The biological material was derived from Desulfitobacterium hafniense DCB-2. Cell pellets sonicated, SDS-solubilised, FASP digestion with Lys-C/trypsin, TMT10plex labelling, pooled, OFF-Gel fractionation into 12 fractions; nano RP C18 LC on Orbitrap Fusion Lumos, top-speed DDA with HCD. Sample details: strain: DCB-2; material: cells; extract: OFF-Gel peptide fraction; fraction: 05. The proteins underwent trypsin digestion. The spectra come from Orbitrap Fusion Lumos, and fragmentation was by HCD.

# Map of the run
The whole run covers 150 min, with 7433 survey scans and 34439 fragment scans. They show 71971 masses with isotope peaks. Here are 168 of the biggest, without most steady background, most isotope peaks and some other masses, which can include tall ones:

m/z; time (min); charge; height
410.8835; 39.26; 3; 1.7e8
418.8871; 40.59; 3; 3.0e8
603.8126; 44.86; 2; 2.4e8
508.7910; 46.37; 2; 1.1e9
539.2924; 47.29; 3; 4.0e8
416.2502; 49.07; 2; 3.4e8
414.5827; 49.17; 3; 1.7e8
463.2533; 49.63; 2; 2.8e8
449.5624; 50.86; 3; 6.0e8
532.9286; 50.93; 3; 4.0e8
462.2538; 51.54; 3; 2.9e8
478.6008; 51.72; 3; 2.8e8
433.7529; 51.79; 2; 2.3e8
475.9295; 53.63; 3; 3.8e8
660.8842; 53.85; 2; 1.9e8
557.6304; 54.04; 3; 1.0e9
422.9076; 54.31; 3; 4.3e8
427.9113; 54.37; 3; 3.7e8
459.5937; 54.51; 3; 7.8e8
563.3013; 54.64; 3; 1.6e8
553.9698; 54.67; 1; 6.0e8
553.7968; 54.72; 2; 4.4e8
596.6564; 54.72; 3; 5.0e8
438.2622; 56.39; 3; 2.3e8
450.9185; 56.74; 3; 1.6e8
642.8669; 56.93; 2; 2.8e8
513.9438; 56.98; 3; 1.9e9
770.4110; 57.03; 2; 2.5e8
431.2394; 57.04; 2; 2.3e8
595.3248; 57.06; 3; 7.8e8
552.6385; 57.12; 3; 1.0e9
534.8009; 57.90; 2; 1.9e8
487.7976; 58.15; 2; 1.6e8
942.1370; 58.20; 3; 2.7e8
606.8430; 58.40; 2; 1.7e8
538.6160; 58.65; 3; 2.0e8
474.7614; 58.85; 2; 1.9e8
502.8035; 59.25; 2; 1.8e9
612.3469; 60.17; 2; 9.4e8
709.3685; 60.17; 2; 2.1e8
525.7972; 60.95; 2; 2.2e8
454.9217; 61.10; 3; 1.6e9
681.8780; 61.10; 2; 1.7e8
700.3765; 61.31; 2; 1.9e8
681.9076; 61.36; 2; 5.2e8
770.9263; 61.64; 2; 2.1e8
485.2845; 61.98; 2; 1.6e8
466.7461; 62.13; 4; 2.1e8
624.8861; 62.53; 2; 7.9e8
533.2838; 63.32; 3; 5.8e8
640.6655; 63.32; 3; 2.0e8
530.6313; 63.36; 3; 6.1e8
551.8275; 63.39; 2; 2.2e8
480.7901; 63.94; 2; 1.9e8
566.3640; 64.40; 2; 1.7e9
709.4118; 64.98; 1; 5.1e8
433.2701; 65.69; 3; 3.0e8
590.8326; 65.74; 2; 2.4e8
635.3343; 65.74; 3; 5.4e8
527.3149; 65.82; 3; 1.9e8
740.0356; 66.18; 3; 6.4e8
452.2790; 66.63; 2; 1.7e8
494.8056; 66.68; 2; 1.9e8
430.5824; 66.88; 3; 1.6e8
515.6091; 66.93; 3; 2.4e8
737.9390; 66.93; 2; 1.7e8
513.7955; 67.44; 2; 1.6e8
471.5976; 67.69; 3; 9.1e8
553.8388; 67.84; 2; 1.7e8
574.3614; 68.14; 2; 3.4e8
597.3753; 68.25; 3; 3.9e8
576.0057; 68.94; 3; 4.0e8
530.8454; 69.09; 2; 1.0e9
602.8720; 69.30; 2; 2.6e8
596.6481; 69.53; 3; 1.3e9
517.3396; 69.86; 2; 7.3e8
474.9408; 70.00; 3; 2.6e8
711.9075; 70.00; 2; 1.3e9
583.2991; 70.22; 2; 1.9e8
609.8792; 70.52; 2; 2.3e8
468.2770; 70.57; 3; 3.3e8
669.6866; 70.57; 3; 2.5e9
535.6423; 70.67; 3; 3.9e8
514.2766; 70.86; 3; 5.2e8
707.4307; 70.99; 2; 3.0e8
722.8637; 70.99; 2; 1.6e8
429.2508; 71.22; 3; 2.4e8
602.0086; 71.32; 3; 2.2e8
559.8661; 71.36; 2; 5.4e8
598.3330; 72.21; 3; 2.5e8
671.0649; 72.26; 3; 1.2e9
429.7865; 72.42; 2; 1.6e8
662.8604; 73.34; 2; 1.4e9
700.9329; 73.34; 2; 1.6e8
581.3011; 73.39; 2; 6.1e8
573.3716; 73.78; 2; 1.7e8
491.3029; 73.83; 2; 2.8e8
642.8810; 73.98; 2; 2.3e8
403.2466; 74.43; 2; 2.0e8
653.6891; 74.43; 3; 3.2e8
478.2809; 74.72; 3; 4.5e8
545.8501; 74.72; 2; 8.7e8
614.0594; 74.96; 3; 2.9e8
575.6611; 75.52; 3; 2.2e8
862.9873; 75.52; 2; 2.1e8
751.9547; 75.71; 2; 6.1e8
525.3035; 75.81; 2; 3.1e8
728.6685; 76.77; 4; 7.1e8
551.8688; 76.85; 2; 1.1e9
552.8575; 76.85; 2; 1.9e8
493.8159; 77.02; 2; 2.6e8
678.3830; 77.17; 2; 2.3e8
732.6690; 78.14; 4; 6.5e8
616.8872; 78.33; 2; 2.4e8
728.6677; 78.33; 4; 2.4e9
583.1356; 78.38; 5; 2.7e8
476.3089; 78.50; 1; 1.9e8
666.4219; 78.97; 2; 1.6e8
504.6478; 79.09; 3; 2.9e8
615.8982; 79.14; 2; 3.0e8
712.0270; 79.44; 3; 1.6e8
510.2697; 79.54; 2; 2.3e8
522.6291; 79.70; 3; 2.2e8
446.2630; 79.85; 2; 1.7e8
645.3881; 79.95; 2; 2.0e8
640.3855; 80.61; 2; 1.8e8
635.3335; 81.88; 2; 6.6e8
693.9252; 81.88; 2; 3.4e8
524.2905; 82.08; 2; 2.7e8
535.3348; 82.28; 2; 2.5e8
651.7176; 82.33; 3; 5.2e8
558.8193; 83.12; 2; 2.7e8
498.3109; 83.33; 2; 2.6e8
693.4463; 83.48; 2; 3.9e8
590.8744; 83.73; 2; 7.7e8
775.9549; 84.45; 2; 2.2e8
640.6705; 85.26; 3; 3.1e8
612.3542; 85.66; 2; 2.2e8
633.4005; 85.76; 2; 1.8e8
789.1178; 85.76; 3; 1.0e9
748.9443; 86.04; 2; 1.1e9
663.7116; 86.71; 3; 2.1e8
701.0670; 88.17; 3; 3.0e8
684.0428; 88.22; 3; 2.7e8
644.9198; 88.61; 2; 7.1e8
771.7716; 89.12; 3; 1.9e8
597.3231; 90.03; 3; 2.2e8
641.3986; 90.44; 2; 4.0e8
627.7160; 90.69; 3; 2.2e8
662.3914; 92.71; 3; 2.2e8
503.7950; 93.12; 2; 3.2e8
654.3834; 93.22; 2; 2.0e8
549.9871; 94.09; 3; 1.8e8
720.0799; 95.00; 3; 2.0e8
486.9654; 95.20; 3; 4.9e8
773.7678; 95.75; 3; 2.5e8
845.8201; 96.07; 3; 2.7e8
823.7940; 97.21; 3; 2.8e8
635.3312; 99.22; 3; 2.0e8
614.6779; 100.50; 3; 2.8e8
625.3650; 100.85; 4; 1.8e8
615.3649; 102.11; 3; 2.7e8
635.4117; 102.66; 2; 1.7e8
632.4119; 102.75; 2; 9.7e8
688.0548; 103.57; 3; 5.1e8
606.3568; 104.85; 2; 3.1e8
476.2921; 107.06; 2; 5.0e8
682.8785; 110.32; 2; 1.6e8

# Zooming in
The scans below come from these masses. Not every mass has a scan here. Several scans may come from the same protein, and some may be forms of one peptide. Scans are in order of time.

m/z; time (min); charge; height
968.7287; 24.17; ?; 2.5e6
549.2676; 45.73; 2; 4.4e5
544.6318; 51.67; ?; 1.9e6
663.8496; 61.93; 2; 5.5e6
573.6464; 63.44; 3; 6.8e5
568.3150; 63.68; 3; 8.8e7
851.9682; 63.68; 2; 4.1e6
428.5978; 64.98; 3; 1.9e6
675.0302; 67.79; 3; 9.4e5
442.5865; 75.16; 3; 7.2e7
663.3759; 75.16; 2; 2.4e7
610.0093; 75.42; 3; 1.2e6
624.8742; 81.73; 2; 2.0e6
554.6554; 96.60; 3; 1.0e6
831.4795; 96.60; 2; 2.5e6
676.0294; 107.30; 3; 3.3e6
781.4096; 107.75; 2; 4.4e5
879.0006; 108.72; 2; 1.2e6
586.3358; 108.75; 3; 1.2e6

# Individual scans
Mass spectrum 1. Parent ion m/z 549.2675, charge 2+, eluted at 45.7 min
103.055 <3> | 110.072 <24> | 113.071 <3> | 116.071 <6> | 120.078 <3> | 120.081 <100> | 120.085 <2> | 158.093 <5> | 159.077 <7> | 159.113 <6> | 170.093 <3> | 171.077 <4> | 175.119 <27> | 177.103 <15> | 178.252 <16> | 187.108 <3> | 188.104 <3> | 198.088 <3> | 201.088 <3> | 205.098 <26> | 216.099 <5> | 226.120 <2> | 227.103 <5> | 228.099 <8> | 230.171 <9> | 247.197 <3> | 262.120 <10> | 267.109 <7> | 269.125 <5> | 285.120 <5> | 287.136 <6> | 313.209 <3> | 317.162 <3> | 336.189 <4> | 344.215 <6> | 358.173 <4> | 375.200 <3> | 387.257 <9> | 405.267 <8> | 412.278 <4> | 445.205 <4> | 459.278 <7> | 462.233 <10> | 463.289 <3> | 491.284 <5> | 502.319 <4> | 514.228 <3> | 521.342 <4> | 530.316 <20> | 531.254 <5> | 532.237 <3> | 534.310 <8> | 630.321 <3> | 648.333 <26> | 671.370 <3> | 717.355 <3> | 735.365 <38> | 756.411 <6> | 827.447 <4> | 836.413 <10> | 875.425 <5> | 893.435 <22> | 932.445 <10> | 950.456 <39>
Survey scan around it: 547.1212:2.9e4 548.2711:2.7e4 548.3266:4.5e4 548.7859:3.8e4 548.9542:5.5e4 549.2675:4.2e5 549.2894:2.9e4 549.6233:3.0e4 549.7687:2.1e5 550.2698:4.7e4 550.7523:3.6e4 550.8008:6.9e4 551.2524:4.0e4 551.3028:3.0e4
Peak labels: 175.119 is y1 | 375.200 is y3 | 462.233 is y4 | 648.333 is y6 | 735.365 is y7 | 836.413 is y8 | 893.435 is y9 | 950.456 is y10 | 205.098 is b2 | 262.120 is b3 | 158.093 is y1-NH3 | 287.136 is y2-NH3 | 358.173 is y3-NH3 | 445.205 is y4-NH3 | 532.237 is y5-NH3 | 630.321 is y6-H2O | 717.355 is y7-H2O | 875.425 is y9-H2O | 932.445 is y10-H2O | 531.254 is b6-H2O | 177.103 is a2 | 159.077 is internal GT | 159.113 is internal SV-CO | 187.108 is internal SV | 198.088 is internal GGT-H2O | 201.088 is internal AE | 216.099 is internal GGT | 120.081 is imm(F)
Possible peptides:
#1 FGGTSVSSAER	99%

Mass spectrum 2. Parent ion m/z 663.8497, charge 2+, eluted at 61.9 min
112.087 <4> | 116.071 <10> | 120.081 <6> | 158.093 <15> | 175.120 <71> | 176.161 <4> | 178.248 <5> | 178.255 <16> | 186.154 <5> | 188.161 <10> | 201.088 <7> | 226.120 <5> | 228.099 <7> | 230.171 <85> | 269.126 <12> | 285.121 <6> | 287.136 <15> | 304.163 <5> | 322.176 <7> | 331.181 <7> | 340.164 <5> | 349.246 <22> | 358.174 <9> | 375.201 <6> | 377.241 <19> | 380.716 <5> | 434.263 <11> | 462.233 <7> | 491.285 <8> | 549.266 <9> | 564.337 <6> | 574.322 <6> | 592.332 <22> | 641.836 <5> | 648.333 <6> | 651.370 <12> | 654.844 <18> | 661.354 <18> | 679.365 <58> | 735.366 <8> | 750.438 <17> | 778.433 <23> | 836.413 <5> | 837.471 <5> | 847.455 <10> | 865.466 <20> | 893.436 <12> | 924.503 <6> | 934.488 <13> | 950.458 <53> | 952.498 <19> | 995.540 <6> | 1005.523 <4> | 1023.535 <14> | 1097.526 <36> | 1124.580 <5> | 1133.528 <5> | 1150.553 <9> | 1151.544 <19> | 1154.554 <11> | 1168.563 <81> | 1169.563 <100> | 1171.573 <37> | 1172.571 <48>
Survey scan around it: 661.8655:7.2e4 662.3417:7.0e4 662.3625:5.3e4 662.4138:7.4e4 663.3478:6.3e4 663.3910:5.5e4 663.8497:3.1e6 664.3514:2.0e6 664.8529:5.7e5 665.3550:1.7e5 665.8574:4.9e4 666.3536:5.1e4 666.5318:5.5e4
Compared with scan 1, this peptide measures about 229.16 Da heavier. Recurring here: scan 1's y1, y3, y4, y6, y7, y8, y9 and y10. Shifted by that mass: that scan's b2 to 434.263, b3 to 491.285.
Peak labels: 175.120 is y1 | 304.163 is y2 | 375.201 is y3 | 462.233 is y4 | 549.266 is y5 | 648.333 is y6 | 735.366 is y7 | 836.413 is y8 | 893.436 is y9 | 950.458 is y10 | 377.241 is b1 | 434.263 is b2 | 491.285 is b3 | 592.332 is b4 | 679.365 is b5 | 778.433 is b6 | 865.466 is b7 | 952.498 is b8 | 1023.535 is b9 | 158.093 is y1-NH3 | 287.136 is y2-NH3 | 358.174 is y3-NH3 | 574.322 is b4-H2O | 661.354 is b5-H2O | 847.455 is b7-H2O | 934.488 is b8-H2O | 1005.523 is b9-H2O | 349.246 is a1 | 564.337 is a4 | 651.370 is a5 | 750.438 is a6 | 837.471 is a7 | 924.503 is a8 | 995.540 is a9 | 654.844 is prec-H2O^2 | 201.088 is internal AE | 112.087 is imm(R-NH3) | 120.081 is imm(F) | 230.171 is cleaved tag
Possible peptides:
#1 (tmt)-FGGTSVSSAER	99%

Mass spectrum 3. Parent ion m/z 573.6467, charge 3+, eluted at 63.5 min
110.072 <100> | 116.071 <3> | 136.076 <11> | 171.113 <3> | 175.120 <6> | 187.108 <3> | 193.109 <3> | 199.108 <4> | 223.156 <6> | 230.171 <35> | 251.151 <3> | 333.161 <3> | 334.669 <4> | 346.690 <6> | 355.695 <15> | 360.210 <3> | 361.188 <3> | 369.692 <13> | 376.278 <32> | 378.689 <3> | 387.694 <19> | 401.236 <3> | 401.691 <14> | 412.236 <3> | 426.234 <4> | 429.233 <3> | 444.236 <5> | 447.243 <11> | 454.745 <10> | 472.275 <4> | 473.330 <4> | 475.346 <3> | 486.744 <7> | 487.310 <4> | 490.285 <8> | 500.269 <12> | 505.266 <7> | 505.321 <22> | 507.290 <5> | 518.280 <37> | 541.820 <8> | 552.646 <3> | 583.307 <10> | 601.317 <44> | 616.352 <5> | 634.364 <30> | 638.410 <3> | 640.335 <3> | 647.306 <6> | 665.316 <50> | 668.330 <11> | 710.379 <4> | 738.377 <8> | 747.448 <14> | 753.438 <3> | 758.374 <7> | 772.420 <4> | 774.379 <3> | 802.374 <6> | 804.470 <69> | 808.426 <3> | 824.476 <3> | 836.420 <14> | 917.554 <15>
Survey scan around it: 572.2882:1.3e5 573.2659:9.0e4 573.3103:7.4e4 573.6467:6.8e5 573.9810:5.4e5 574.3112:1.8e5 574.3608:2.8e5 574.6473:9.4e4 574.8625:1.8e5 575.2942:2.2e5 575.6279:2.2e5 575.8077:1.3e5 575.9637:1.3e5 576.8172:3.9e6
Peak labels: 376.278 is y1 | 505.321 is y2 | 634.364 is y3 | 747.448 is y4 | 804.470 is y5 | 917.554 is y6 | 665.316 is b4 | 802.374 is b5 | 401.691 is b5^2 | 486.744 is b7^2 | 487.310 is y2-H2O | 616.352 is y3-H2O | 647.306 is b4-H2O | 774.379 is a5 | 171.113 is internal LG | 223.156 is internal HL-CO | 251.151 is internal HL | 110.072 is imm(H) | 230.171 is cleaved tag
Possible peptides:
#1 (tmt)-NSAM(diox)HLGLEEK(tmt)	90%

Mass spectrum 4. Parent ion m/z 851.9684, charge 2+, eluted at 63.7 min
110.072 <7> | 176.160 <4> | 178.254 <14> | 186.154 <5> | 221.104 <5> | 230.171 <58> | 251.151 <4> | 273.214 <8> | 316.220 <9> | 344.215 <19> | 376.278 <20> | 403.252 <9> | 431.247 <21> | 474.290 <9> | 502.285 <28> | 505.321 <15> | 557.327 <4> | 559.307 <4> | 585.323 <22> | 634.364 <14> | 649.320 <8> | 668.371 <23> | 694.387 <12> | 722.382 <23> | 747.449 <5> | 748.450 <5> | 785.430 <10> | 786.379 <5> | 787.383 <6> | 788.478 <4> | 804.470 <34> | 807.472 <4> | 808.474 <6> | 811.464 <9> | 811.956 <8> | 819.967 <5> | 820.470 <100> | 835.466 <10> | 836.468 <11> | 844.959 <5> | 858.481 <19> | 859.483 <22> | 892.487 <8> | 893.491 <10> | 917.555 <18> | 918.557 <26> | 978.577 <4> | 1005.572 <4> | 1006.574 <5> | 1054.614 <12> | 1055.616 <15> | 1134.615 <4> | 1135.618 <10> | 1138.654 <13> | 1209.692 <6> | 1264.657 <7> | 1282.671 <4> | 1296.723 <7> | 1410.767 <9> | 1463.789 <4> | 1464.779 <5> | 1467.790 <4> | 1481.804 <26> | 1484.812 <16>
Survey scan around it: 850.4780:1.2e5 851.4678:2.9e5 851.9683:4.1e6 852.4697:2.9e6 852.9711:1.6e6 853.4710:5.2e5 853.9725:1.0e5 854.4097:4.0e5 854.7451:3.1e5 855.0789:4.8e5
Relative to scan 3, this peptide measures about 16.00 Da lighter. Recurring here: that scan's y1, y2, y3, y4, y5 and y6. Moved by the same mass: that scan's b4 to 649.320, b5 to 786.379.
Peak labels: 376.278 is y1 | 505.321 is y2 | 634.364 is y3 | 747.449 is y4 | 804.470 is y5 | 917.555 is y6 | 1054.614 is y7 | 344.215 is b1 | 431.247 is b2 | 502.285 is b3 | 649.320 is b4 | 786.379 is b5 | 585.323 is b4-CH4SO | 722.382 is b5-CH4SO | 835.466 is b6-CH4SO | 892.487 is b7-CH4SO | 1005.572 is b8-CH4SO | 1134.615 is b9-CH4SO | 316.220 is a1 | 403.252 is a2 | 474.290 is a3 | 819.967 is prec-CH4SO^2 | 110.072 is imm(H) | 230.171 is cleaved tag | 836.468 is b6-CH4SO iso1 | 1006.574 is b8-CH4SO iso1 | 1055.616 is y7 iso1
Possible peptides:
#1 (tmt)-NSAM(ox)HLGLEEK(tmt)	99%

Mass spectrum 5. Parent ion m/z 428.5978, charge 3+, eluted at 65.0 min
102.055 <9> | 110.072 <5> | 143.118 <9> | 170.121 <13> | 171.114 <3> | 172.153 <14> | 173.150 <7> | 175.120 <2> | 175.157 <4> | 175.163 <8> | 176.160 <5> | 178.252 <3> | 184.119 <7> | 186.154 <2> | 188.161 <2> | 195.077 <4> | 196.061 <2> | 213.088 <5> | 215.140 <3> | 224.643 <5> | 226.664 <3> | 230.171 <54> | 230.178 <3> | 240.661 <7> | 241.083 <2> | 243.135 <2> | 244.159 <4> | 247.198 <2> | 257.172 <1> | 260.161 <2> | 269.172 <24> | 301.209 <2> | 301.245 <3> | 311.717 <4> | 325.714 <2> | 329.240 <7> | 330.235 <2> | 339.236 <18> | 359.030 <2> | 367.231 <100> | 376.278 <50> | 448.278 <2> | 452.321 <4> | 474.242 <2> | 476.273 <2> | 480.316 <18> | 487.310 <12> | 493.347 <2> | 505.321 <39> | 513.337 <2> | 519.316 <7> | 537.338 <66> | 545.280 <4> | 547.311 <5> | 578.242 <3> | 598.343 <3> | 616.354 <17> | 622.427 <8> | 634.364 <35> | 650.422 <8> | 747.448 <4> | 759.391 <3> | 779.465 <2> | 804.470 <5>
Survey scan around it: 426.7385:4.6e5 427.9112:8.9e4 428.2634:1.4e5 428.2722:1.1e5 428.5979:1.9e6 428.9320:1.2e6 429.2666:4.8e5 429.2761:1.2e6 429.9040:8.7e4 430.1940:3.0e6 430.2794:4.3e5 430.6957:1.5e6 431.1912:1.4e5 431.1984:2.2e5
Against scan 4, this peptide measures about 419.15 Da lighter. The peaks in common include scan 4's y1, y2, y3, y4 and y5. Shifted by that mass: that scan's b5 to 367.231 (b1 here).
Peak labels: 376.278 is y1 | 505.321 is y2 | 634.364 is y3 | 747.448 is y4 | 804.470 is y5 | 367.231 is b1 | 184.119 is b1^2 | 480.316 is b2 | 240.661 is b2^2 | 537.338 is b3 | 269.172 is b3^2 | 650.422 is b4 | 325.714 is b4^2 | 779.465 is b5 | 487.310 is y2-H2O | 244.159 is y2-H2O^2 | 616.354 is y3-H2O | 339.236 is a1 | 452.321 is a2 | 622.427 is a4 | 143.118 is internal LG-CO | 171.114 is internal LG | 215.140 is internal LE-CO | 243.135 is internal LE | 102.055 is imm(E) | 110.072 is imm(H) | 230.171 is cleaved tag
Possible peptides:
#1 (tmt)-HLGLEEK(tmt)	99%

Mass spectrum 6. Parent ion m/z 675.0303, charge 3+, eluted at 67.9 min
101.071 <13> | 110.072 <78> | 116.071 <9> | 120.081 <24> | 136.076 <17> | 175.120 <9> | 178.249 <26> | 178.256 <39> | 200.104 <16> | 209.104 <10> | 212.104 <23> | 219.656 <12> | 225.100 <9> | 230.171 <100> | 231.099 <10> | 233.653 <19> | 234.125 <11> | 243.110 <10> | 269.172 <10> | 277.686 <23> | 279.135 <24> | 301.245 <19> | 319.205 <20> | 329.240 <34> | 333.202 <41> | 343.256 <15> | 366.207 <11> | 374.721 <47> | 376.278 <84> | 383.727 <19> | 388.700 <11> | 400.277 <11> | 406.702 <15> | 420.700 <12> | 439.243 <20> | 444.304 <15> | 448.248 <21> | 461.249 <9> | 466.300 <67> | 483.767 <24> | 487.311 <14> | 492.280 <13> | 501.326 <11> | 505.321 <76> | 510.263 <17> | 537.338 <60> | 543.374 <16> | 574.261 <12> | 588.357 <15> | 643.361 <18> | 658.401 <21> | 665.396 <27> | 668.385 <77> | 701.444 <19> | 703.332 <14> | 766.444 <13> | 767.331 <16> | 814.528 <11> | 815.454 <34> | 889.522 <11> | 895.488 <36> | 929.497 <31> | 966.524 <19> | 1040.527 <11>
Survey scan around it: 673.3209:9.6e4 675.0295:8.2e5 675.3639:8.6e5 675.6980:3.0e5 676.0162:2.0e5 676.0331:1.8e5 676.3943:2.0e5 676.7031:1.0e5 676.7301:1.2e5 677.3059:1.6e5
Peak labels: 376.278 is y1 | 505.321 is y2 | 668.385 is y3 | 815.454 is y4 | 929.497 is y5 | 329.240 is b1 | 466.300 is b2 | 233.653 is b2^2 | 537.338 is b3 | 269.172 is b3^2 | 665.396 is b4 | 333.202 is b4^2 | 766.444 is b5 | 383.727 is b5^2 | 895.488 is b6 | 448.248 is b6^2 | 966.524 is b7 | 483.767 is b7^2 | 487.311 is y2-H2O | 1040.527 is y6-NH3 | 374.721 is b5-H2O^2 | 439.243 is b6-H2O^2 | 301.245 is a1 | 200.104 is internal AQ | 209.104 is internal HA | 231.099 is internal TQ(deam) | 243.110 is internal QN | 101.071 is imm(Q) | 110.072 is imm(H) | 120.081 is imm(F) | 136.076 is imm(Y) | 230.171 is cleaved tag
Possible peptides:
#1 (tmt)-VHAQTQ(deam)AQNFYEK(tmt)	99%

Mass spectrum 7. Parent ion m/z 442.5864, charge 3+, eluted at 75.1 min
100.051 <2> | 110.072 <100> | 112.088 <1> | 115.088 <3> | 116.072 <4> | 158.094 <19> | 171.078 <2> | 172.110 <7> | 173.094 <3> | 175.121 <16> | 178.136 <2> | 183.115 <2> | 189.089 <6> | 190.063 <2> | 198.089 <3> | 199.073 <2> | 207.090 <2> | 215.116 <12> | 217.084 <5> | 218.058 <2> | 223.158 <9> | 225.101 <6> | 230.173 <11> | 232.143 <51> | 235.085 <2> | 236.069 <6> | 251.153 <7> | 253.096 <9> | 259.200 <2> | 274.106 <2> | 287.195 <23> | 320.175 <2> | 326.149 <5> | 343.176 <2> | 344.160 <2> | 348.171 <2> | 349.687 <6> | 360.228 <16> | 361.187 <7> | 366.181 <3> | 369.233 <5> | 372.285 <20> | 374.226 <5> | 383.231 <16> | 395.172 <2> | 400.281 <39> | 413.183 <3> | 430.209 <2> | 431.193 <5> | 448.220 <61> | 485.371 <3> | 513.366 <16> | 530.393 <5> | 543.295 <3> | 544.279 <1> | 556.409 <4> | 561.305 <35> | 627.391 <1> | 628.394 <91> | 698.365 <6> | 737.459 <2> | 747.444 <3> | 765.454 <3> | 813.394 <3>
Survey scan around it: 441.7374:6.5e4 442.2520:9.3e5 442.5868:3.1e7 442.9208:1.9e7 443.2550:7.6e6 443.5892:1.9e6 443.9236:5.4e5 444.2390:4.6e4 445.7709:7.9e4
Peak labels: 175.121 is y1 | 232.143 is y2 | 361.187 is y3 | 448.220 is y4 | 561.305 is y5 | 698.365 is y6 | 349.687 is y6^2 | 813.394 is y7 | 287.195 is b1 | 400.281 is b2 | 513.366 is b3 | 628.394 is b4 | 765.454 is b5 | 383.231 is b5^2 | 158.094 is y1-NH3 | 215.116 is y2-NH3 | 343.176 is y3-H2O | 344.160 is y3-NH3 | 430.209 is y4-H2O | 431.193 is y4-NH3 | 543.295 is y5-H2O | 544.279 is y5-NH3 | 747.444 is b5-H2O | 374.226 is b5-H2O^2 | 259.200 is a1 | 372.285 is a2 | 485.371 is a3 | 737.459 is a5 | 189.089 is internal SE-CO | 199.073 is internal SE-H2O | 217.084 is internal SE | 223.158 is internal HL-CO | 225.101 is internal DH-CO | 251.153 is internal HL | 253.096 is internal DH | 274.106 is internal SEG | 366.181 is internal LDH | 110.072 is imm(H) | 112.088 is imm(R-NH3) | 230.173 is cleaved tag
Possible peptides:
#1 (tmt)-GILDHLSEGR	99%

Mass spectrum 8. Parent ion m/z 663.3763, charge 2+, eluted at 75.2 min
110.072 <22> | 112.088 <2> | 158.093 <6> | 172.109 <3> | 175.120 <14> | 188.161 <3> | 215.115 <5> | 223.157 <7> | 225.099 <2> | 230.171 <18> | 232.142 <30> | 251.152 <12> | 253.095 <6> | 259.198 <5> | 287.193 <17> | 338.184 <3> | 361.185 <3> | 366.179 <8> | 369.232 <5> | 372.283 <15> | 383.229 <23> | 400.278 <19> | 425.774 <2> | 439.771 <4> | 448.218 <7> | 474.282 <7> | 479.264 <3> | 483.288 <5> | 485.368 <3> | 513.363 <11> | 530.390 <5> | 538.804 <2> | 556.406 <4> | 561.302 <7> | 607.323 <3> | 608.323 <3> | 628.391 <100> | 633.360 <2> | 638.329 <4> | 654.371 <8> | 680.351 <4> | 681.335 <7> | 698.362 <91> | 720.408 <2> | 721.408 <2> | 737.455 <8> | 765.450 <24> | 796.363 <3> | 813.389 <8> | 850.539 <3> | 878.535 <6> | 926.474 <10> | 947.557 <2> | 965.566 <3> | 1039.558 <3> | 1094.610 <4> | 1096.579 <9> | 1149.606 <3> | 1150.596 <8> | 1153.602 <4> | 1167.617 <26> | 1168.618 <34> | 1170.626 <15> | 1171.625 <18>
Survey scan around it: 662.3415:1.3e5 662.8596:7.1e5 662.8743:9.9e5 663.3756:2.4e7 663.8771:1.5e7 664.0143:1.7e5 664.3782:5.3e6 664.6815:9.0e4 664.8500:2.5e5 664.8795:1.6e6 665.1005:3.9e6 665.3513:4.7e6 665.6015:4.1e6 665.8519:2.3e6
The same neutral mass as scan 7, in a different charge state and at about the same time. Shared peaks include that scan's b5^2, y1, y2, y3, y4, y5, y6 and y7.
Peak labels: 175.120 is y1 | 232.142 is y2 | 361.185 is y3 | 448.218 is y4 | 561.302 is y5 | 698.362 is y6 | 813.389 is y7 | 926.474 is y8 | 1039.558 is y9 | 287.193 is b1 | 400.278 is b2 | 513.363 is b3 | 628.391 is b4 | 765.450 is b5 | 383.229 is b5^2 | 878.535 is b6 | 439.771 is b6^2 | 965.566 is b7 | 483.288 is b7^2 | 1094.610 is b8 | 158.093 is y1-NH3 | 215.115 is y2-NH3 | 680.351 is y6-H2O | 681.335 is y6-NH3 | 796.363 is y7-NH3 | 947.557 is b7-H2O | 474.282 is b7-H2O^2 | 538.804 is b8-H2O^2 | 259.198 is a1 | 372.283 is a2 | 485.368 is a3 | 737.455 is a5 | 850.539 is a6 | 654.371 is prec-H2O^2 | 223.157 is internal HL-CO | 225.099 is internal DH-CO | 251.152 is internal HL | 253.095 is internal DH | 338.184 is internal HLS | 366.179 is internal LDH | 479.264 is internal ILDH | 110.072 is imm(H) | 112.088 is imm(R-NH3) | 230.171 is cleaved tag
Possible peptides:
#1 (tmt)-GILDHLSEGR	99%

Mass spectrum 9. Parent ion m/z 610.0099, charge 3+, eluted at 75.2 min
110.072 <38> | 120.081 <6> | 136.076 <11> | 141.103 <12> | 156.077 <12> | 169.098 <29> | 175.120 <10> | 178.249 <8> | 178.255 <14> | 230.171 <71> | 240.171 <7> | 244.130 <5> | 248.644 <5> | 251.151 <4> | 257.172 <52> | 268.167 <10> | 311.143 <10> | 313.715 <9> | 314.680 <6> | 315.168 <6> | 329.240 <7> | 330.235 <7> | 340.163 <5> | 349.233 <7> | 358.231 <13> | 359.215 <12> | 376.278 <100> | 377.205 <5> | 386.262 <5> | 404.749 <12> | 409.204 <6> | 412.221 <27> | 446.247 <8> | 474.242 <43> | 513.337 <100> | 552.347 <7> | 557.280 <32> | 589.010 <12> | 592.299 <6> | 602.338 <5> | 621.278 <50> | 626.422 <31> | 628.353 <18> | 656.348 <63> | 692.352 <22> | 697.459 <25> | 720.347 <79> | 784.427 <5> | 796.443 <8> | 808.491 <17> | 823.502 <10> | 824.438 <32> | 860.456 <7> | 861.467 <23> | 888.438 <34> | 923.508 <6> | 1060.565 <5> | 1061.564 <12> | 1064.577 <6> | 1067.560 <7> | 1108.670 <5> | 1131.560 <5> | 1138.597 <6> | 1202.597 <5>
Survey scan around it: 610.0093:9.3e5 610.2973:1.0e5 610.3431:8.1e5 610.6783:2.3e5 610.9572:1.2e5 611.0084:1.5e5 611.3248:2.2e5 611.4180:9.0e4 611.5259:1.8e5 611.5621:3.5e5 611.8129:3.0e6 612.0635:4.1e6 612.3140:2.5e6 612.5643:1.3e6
Peak labels: no assignments
Possible peptides: no reliable match

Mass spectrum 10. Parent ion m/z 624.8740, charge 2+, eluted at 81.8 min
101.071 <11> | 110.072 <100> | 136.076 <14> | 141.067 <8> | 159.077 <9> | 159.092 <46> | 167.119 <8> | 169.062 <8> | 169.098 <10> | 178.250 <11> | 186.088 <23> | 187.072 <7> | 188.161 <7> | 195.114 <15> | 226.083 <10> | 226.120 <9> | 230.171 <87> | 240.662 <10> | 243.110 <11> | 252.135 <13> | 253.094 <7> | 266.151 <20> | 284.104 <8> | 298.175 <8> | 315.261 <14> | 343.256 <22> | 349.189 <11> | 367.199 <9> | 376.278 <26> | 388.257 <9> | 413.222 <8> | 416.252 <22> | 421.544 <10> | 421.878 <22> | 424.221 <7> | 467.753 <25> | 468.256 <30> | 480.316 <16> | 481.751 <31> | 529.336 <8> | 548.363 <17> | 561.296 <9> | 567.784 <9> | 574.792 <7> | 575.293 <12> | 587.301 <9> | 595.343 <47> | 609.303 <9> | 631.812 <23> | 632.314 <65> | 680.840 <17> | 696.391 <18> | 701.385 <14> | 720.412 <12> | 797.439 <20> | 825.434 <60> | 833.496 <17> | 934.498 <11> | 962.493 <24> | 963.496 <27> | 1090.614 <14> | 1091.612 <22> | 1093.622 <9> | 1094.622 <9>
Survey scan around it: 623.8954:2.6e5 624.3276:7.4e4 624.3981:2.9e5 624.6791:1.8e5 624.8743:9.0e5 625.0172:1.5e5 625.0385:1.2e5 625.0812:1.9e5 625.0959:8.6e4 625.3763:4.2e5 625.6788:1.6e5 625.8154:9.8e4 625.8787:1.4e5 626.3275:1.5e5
Peak labels: 376.278 is y1 | 548.363 is y3 | 720.412 is y5 | 833.496 is y6 | 416.252 is b1 | 529.336 is b2 | 701.385 is b4 | 388.257 is a1 | 159.092 is imm(W) | 230.171 is cleaved tag
Possible peptides:
#1 (tmt)-WLGDTAK(tmt)	90%

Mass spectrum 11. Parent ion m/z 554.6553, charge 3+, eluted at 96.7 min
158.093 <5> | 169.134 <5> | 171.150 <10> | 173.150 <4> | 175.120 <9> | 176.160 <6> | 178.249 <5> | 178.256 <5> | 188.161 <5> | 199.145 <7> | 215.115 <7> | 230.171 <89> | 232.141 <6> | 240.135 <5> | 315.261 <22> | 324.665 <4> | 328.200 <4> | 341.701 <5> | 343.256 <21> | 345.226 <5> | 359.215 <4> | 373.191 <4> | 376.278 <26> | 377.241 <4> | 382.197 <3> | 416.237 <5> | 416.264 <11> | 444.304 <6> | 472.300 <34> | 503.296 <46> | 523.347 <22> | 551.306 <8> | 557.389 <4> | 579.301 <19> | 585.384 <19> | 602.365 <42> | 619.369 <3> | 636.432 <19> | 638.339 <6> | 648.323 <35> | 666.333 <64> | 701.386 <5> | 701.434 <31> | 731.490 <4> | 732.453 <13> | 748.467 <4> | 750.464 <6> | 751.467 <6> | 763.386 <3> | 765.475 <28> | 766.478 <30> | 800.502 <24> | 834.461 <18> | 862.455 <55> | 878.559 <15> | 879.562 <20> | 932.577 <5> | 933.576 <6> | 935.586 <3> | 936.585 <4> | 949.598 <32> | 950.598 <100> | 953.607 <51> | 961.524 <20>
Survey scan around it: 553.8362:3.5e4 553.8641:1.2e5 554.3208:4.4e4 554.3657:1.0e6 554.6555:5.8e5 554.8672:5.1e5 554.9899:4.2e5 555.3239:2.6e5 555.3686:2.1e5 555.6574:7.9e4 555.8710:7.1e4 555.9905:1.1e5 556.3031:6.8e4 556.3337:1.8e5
Peak labels: 175.120 is y1 | 232.141 is y2 | 345.226 is y3 | 416.264 is y4 | 503.296 is y5 | 602.365 is y6 | 701.434 is y7 | 800.502 is y8 | 359.215 is b1 | 416.237 is b2 | 579.301 is b3 | 666.333 is b4 | 763.386 is b5 | 862.455 is b6 | 961.524 is b7 | 158.093 is y1-NH3 | 215.115 is y2-NH3 | 328.200 is y3-NH3 | 648.323 is b4-H2O | 551.306 is a3 | 638.339 is a4 | 834.461 is a6 | 230.171 is cleaved tag
Possible peptides:
#1 (tmt)-EGYSPVVVVSAIGR	99%

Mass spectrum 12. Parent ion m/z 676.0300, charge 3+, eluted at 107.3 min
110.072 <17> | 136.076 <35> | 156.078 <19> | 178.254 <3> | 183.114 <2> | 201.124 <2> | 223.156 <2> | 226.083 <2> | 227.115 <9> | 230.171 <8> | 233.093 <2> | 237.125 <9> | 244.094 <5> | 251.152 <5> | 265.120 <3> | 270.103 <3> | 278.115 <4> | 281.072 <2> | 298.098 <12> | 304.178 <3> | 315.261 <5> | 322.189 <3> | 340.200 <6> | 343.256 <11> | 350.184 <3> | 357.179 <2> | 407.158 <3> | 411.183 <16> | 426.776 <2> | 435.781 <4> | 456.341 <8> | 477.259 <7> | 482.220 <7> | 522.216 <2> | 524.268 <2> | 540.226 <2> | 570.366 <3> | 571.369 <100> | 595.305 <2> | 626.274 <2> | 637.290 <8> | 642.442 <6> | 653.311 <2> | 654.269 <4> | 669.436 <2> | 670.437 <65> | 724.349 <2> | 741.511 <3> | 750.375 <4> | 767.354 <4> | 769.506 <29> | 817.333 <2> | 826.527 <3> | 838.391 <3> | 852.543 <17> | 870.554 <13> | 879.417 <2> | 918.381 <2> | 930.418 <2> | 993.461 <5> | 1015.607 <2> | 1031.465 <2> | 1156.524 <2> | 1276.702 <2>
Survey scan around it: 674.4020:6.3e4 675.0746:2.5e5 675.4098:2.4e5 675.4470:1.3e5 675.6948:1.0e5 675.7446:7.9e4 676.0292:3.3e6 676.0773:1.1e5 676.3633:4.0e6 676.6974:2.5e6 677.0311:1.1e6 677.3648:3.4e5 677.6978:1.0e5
Peak labels: 156.078 is y1 | 227.115 is y2 | 340.200 is y3 | 477.259 is y4 | 637.290 is y5 | 750.375 is y6 | 879.417 is y7 | 993.461 is y8 | 1156.524 is y9 | 343.256 is b1 | 456.341 is b2 | 571.369 is b3 | 670.437 is b4 | 769.506 is b5 | 870.554 is b6 | 1276.702 is b9 | 322.189 is y3-H2O | 852.543 is b6-H2O | 1015.607 is b7-H2O | 315.261 is a1 | 642.442 is a4 | 741.511 is a5 | 183.114 is internal VT-H2O | 201.124 is internal VT | 223.156 is internal HL-CO | 226.083 is internal NE-H2O | 237.125 is internal TY-CO | 244.094 is internal NE | 251.152 is internal HL | 265.120 is internal TY | 270.103 is internal C(cam)H-CO | 278.115 is internal YN | 298.098 is internal C(cam)H | 357.179 is internal NEI | 407.158 is internal YNE | 411.183 is internal IC(cam)H | 482.220 is internal C(cam)HLA | 524.268 is internal IC(cam)HL | 540.226 is internal EIC(cam)H | 110.072 is imm(H) | 136.076 is imm(Y) | 230.171 is cleaved tag
Possible peptides:
#1 (tmt)-ILDVVTYNEIC(cam)HLAH	99%

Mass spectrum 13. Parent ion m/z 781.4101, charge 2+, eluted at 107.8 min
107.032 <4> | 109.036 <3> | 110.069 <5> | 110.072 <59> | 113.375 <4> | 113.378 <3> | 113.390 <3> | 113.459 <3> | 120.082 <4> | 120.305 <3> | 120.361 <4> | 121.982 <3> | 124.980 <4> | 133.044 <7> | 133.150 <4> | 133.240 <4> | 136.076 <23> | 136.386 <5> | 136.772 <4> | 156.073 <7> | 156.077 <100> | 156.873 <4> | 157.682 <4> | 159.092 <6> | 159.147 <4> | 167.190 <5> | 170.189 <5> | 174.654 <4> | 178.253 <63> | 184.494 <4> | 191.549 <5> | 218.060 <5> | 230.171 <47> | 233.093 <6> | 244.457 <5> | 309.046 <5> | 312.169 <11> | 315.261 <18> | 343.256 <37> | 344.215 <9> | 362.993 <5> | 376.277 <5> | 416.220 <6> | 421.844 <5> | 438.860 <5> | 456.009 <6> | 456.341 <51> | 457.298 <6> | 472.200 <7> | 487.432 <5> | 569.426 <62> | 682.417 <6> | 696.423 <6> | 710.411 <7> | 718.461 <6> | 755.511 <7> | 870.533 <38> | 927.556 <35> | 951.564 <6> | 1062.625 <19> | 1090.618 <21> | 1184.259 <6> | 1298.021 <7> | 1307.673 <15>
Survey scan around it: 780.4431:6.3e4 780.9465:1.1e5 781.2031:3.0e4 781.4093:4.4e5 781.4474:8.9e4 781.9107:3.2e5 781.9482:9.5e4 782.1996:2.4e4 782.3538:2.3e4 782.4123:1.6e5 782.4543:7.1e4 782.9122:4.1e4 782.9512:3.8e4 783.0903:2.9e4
Peak labels: 156.077 is y1 | 312.169 is y3 | 472.200 is y4 | 343.256 is b1 | 456.341 is b2 | 569.426 is b3 | 755.511 is b4 | 870.533 is b5 | 927.556 is b6 | 1090.618 is b7 | 1307.673 is b9 | 315.261 is a1 | 1062.625 is a7 | 218.060 is internal C(cam)G | 110.072 is imm(H) | 133.044 is imm(C(cam)) | 136.076 is imm(Y) | 159.092 is imm(W) | 230.171 is cleaved tag
Possible peptides:
#1 (tmt)-IILWDGYC(cam)GVH	99%

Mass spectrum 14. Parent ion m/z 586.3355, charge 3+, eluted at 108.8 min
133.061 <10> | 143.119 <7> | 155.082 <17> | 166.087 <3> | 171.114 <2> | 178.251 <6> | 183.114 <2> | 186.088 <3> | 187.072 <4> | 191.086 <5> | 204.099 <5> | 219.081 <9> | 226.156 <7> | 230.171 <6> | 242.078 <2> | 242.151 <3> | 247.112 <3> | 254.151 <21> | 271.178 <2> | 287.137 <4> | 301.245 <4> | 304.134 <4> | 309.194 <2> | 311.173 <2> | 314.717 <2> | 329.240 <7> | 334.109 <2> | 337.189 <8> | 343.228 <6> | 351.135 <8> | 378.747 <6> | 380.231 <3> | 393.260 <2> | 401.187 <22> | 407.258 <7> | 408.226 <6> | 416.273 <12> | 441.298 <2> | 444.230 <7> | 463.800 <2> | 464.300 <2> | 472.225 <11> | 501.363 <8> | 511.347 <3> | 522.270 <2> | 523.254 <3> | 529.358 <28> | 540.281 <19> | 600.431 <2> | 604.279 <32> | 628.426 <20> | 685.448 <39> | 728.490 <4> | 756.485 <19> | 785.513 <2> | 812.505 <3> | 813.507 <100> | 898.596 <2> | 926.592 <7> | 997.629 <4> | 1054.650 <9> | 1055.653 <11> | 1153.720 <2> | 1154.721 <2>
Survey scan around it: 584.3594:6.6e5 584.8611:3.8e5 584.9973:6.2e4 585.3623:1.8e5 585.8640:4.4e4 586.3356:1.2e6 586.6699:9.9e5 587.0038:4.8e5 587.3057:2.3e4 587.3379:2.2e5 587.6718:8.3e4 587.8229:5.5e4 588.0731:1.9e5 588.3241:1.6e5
Peak labels: 133.061 is y1 | 204.099 is y2 | 351.135 is y3 | 604.279 is y6 | 329.240 is b1 | 416.273 is b2 | 529.358 is b3 | 628.426 is b4 | 685.448 is b5 | 756.485 is b6 | 813.507 is b7 | 926.592 is b8 | 997.629 is b9 | 1054.650 is b10 | 1153.720 is b11 | 186.088 is y2-H2O | 187.072 is y2-NH3 | 287.137 is y3-CH4SO | 334.109 is y3-NH3 | 540.281 is y6-CH4SO | 511.347 is b3-H2O | 301.245 is a1 | 501.363 is a3 | 600.431 is a4 | 728.490 is a6 | 785.513 is a7 | 898.596 is a8 | 143.119 is internal GI-CO | 155.082 is internal PG | 171.114 is internal GI | 191.086 is internal M(ox)A-CO | 219.081 is internal M(ox)A | 242.151 is internal AGI | 247.112 is internal VM(ox) | 254.151 is internal GVP | 304.134 is internal GVM(ox) | 311.173 is internal GVPG | 401.187 is internal PGVM(ox) | 472.225 is internal PGVM(ox)A | 230.171 is cleaved tag | 1055.653 is b10 iso1 | 1154.721 is b11 iso1
Possible peptides:
#1 (tmt)-VSIVGAGIAGVPGVM(ox)AN	95%

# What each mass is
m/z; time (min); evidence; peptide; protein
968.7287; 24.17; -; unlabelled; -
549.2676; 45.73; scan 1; FGGTSVSSAER; Aspartokinase (B8FQY9)
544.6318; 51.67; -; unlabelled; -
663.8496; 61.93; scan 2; (tmt)-FGGTSVSSAER; Aspartokinase (B8FQY9)
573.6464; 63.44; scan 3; (tmt)-NSAM(diox)HLGLEEK(tmt); nadA
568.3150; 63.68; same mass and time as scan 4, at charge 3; (tmt)-NSAM(ox)HLGLEEK(tmt); nadA
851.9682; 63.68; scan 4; (tmt)-NSAM(ox)HLGLEEK(tmt); nadA
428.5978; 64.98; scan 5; (tmt)-HLGLEEK(tmt); nadA
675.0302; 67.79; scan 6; (tmt)-VHAQTQ(deam)AQNFYEK(tmt); GCN5-related N-acetyltransferase (B8G1L1)
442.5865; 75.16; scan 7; (tmt)-GILDHLSEGR; Aspartokinase (B8FQY9)
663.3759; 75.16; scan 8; (tmt)-GILDHLSEGR; Aspartokinase (B8FQY9)
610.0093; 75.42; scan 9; unlabelled; -
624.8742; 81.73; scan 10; (tmt)-WLGDTAK(tmt); GCN5-related N-acetyltransferase (B8G1L1)
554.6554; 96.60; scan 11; (tmt)-EGYSPVVVVSAIGR; Aspartokinase (B8FQY9)
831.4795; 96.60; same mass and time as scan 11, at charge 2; (tmt)-EGYSPVVVVSAIGR; Aspartokinase (B8FQY9)
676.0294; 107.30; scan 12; (tmt)-ILDVVTYNEIC(cam)HLAH; Aspartokinase (B8FQY9)
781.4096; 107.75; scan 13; (tmt)-IILWDGYC(cam)GVH; nadA
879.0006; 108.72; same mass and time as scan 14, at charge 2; (tmt)-VSIVGAGIAGVPGVM(ox)AN; Aspartokinase (B8FQY9)
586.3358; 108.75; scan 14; (tmt)-VSIVGAGIAGVPGVM(ox)AN; Aspartokinase (B8FQY9)

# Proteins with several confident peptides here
- Scans 1, 2, 7, 8, 11, 12 and 14: 5 peptides of Aspartokinase (Dhaf_3659, B8FQY9). These scans cover residues 8-18, 32-45, 125-134, 196-210 and 346-362 of its 409 residues.
- Scans 3, 4, 5 and 13: 3 peptides of Quinolinate synthase (nadA, B8FY93). These scans cover residues 183-193 and 214-224 of its 360 residues.
- Scans 6 and 10: 2 peptides of GCN5-related N-acetyltransferase (Dhaf_3245, B8G1L1). These scans cover residues 63-69 and 106-118 of its 142 residues.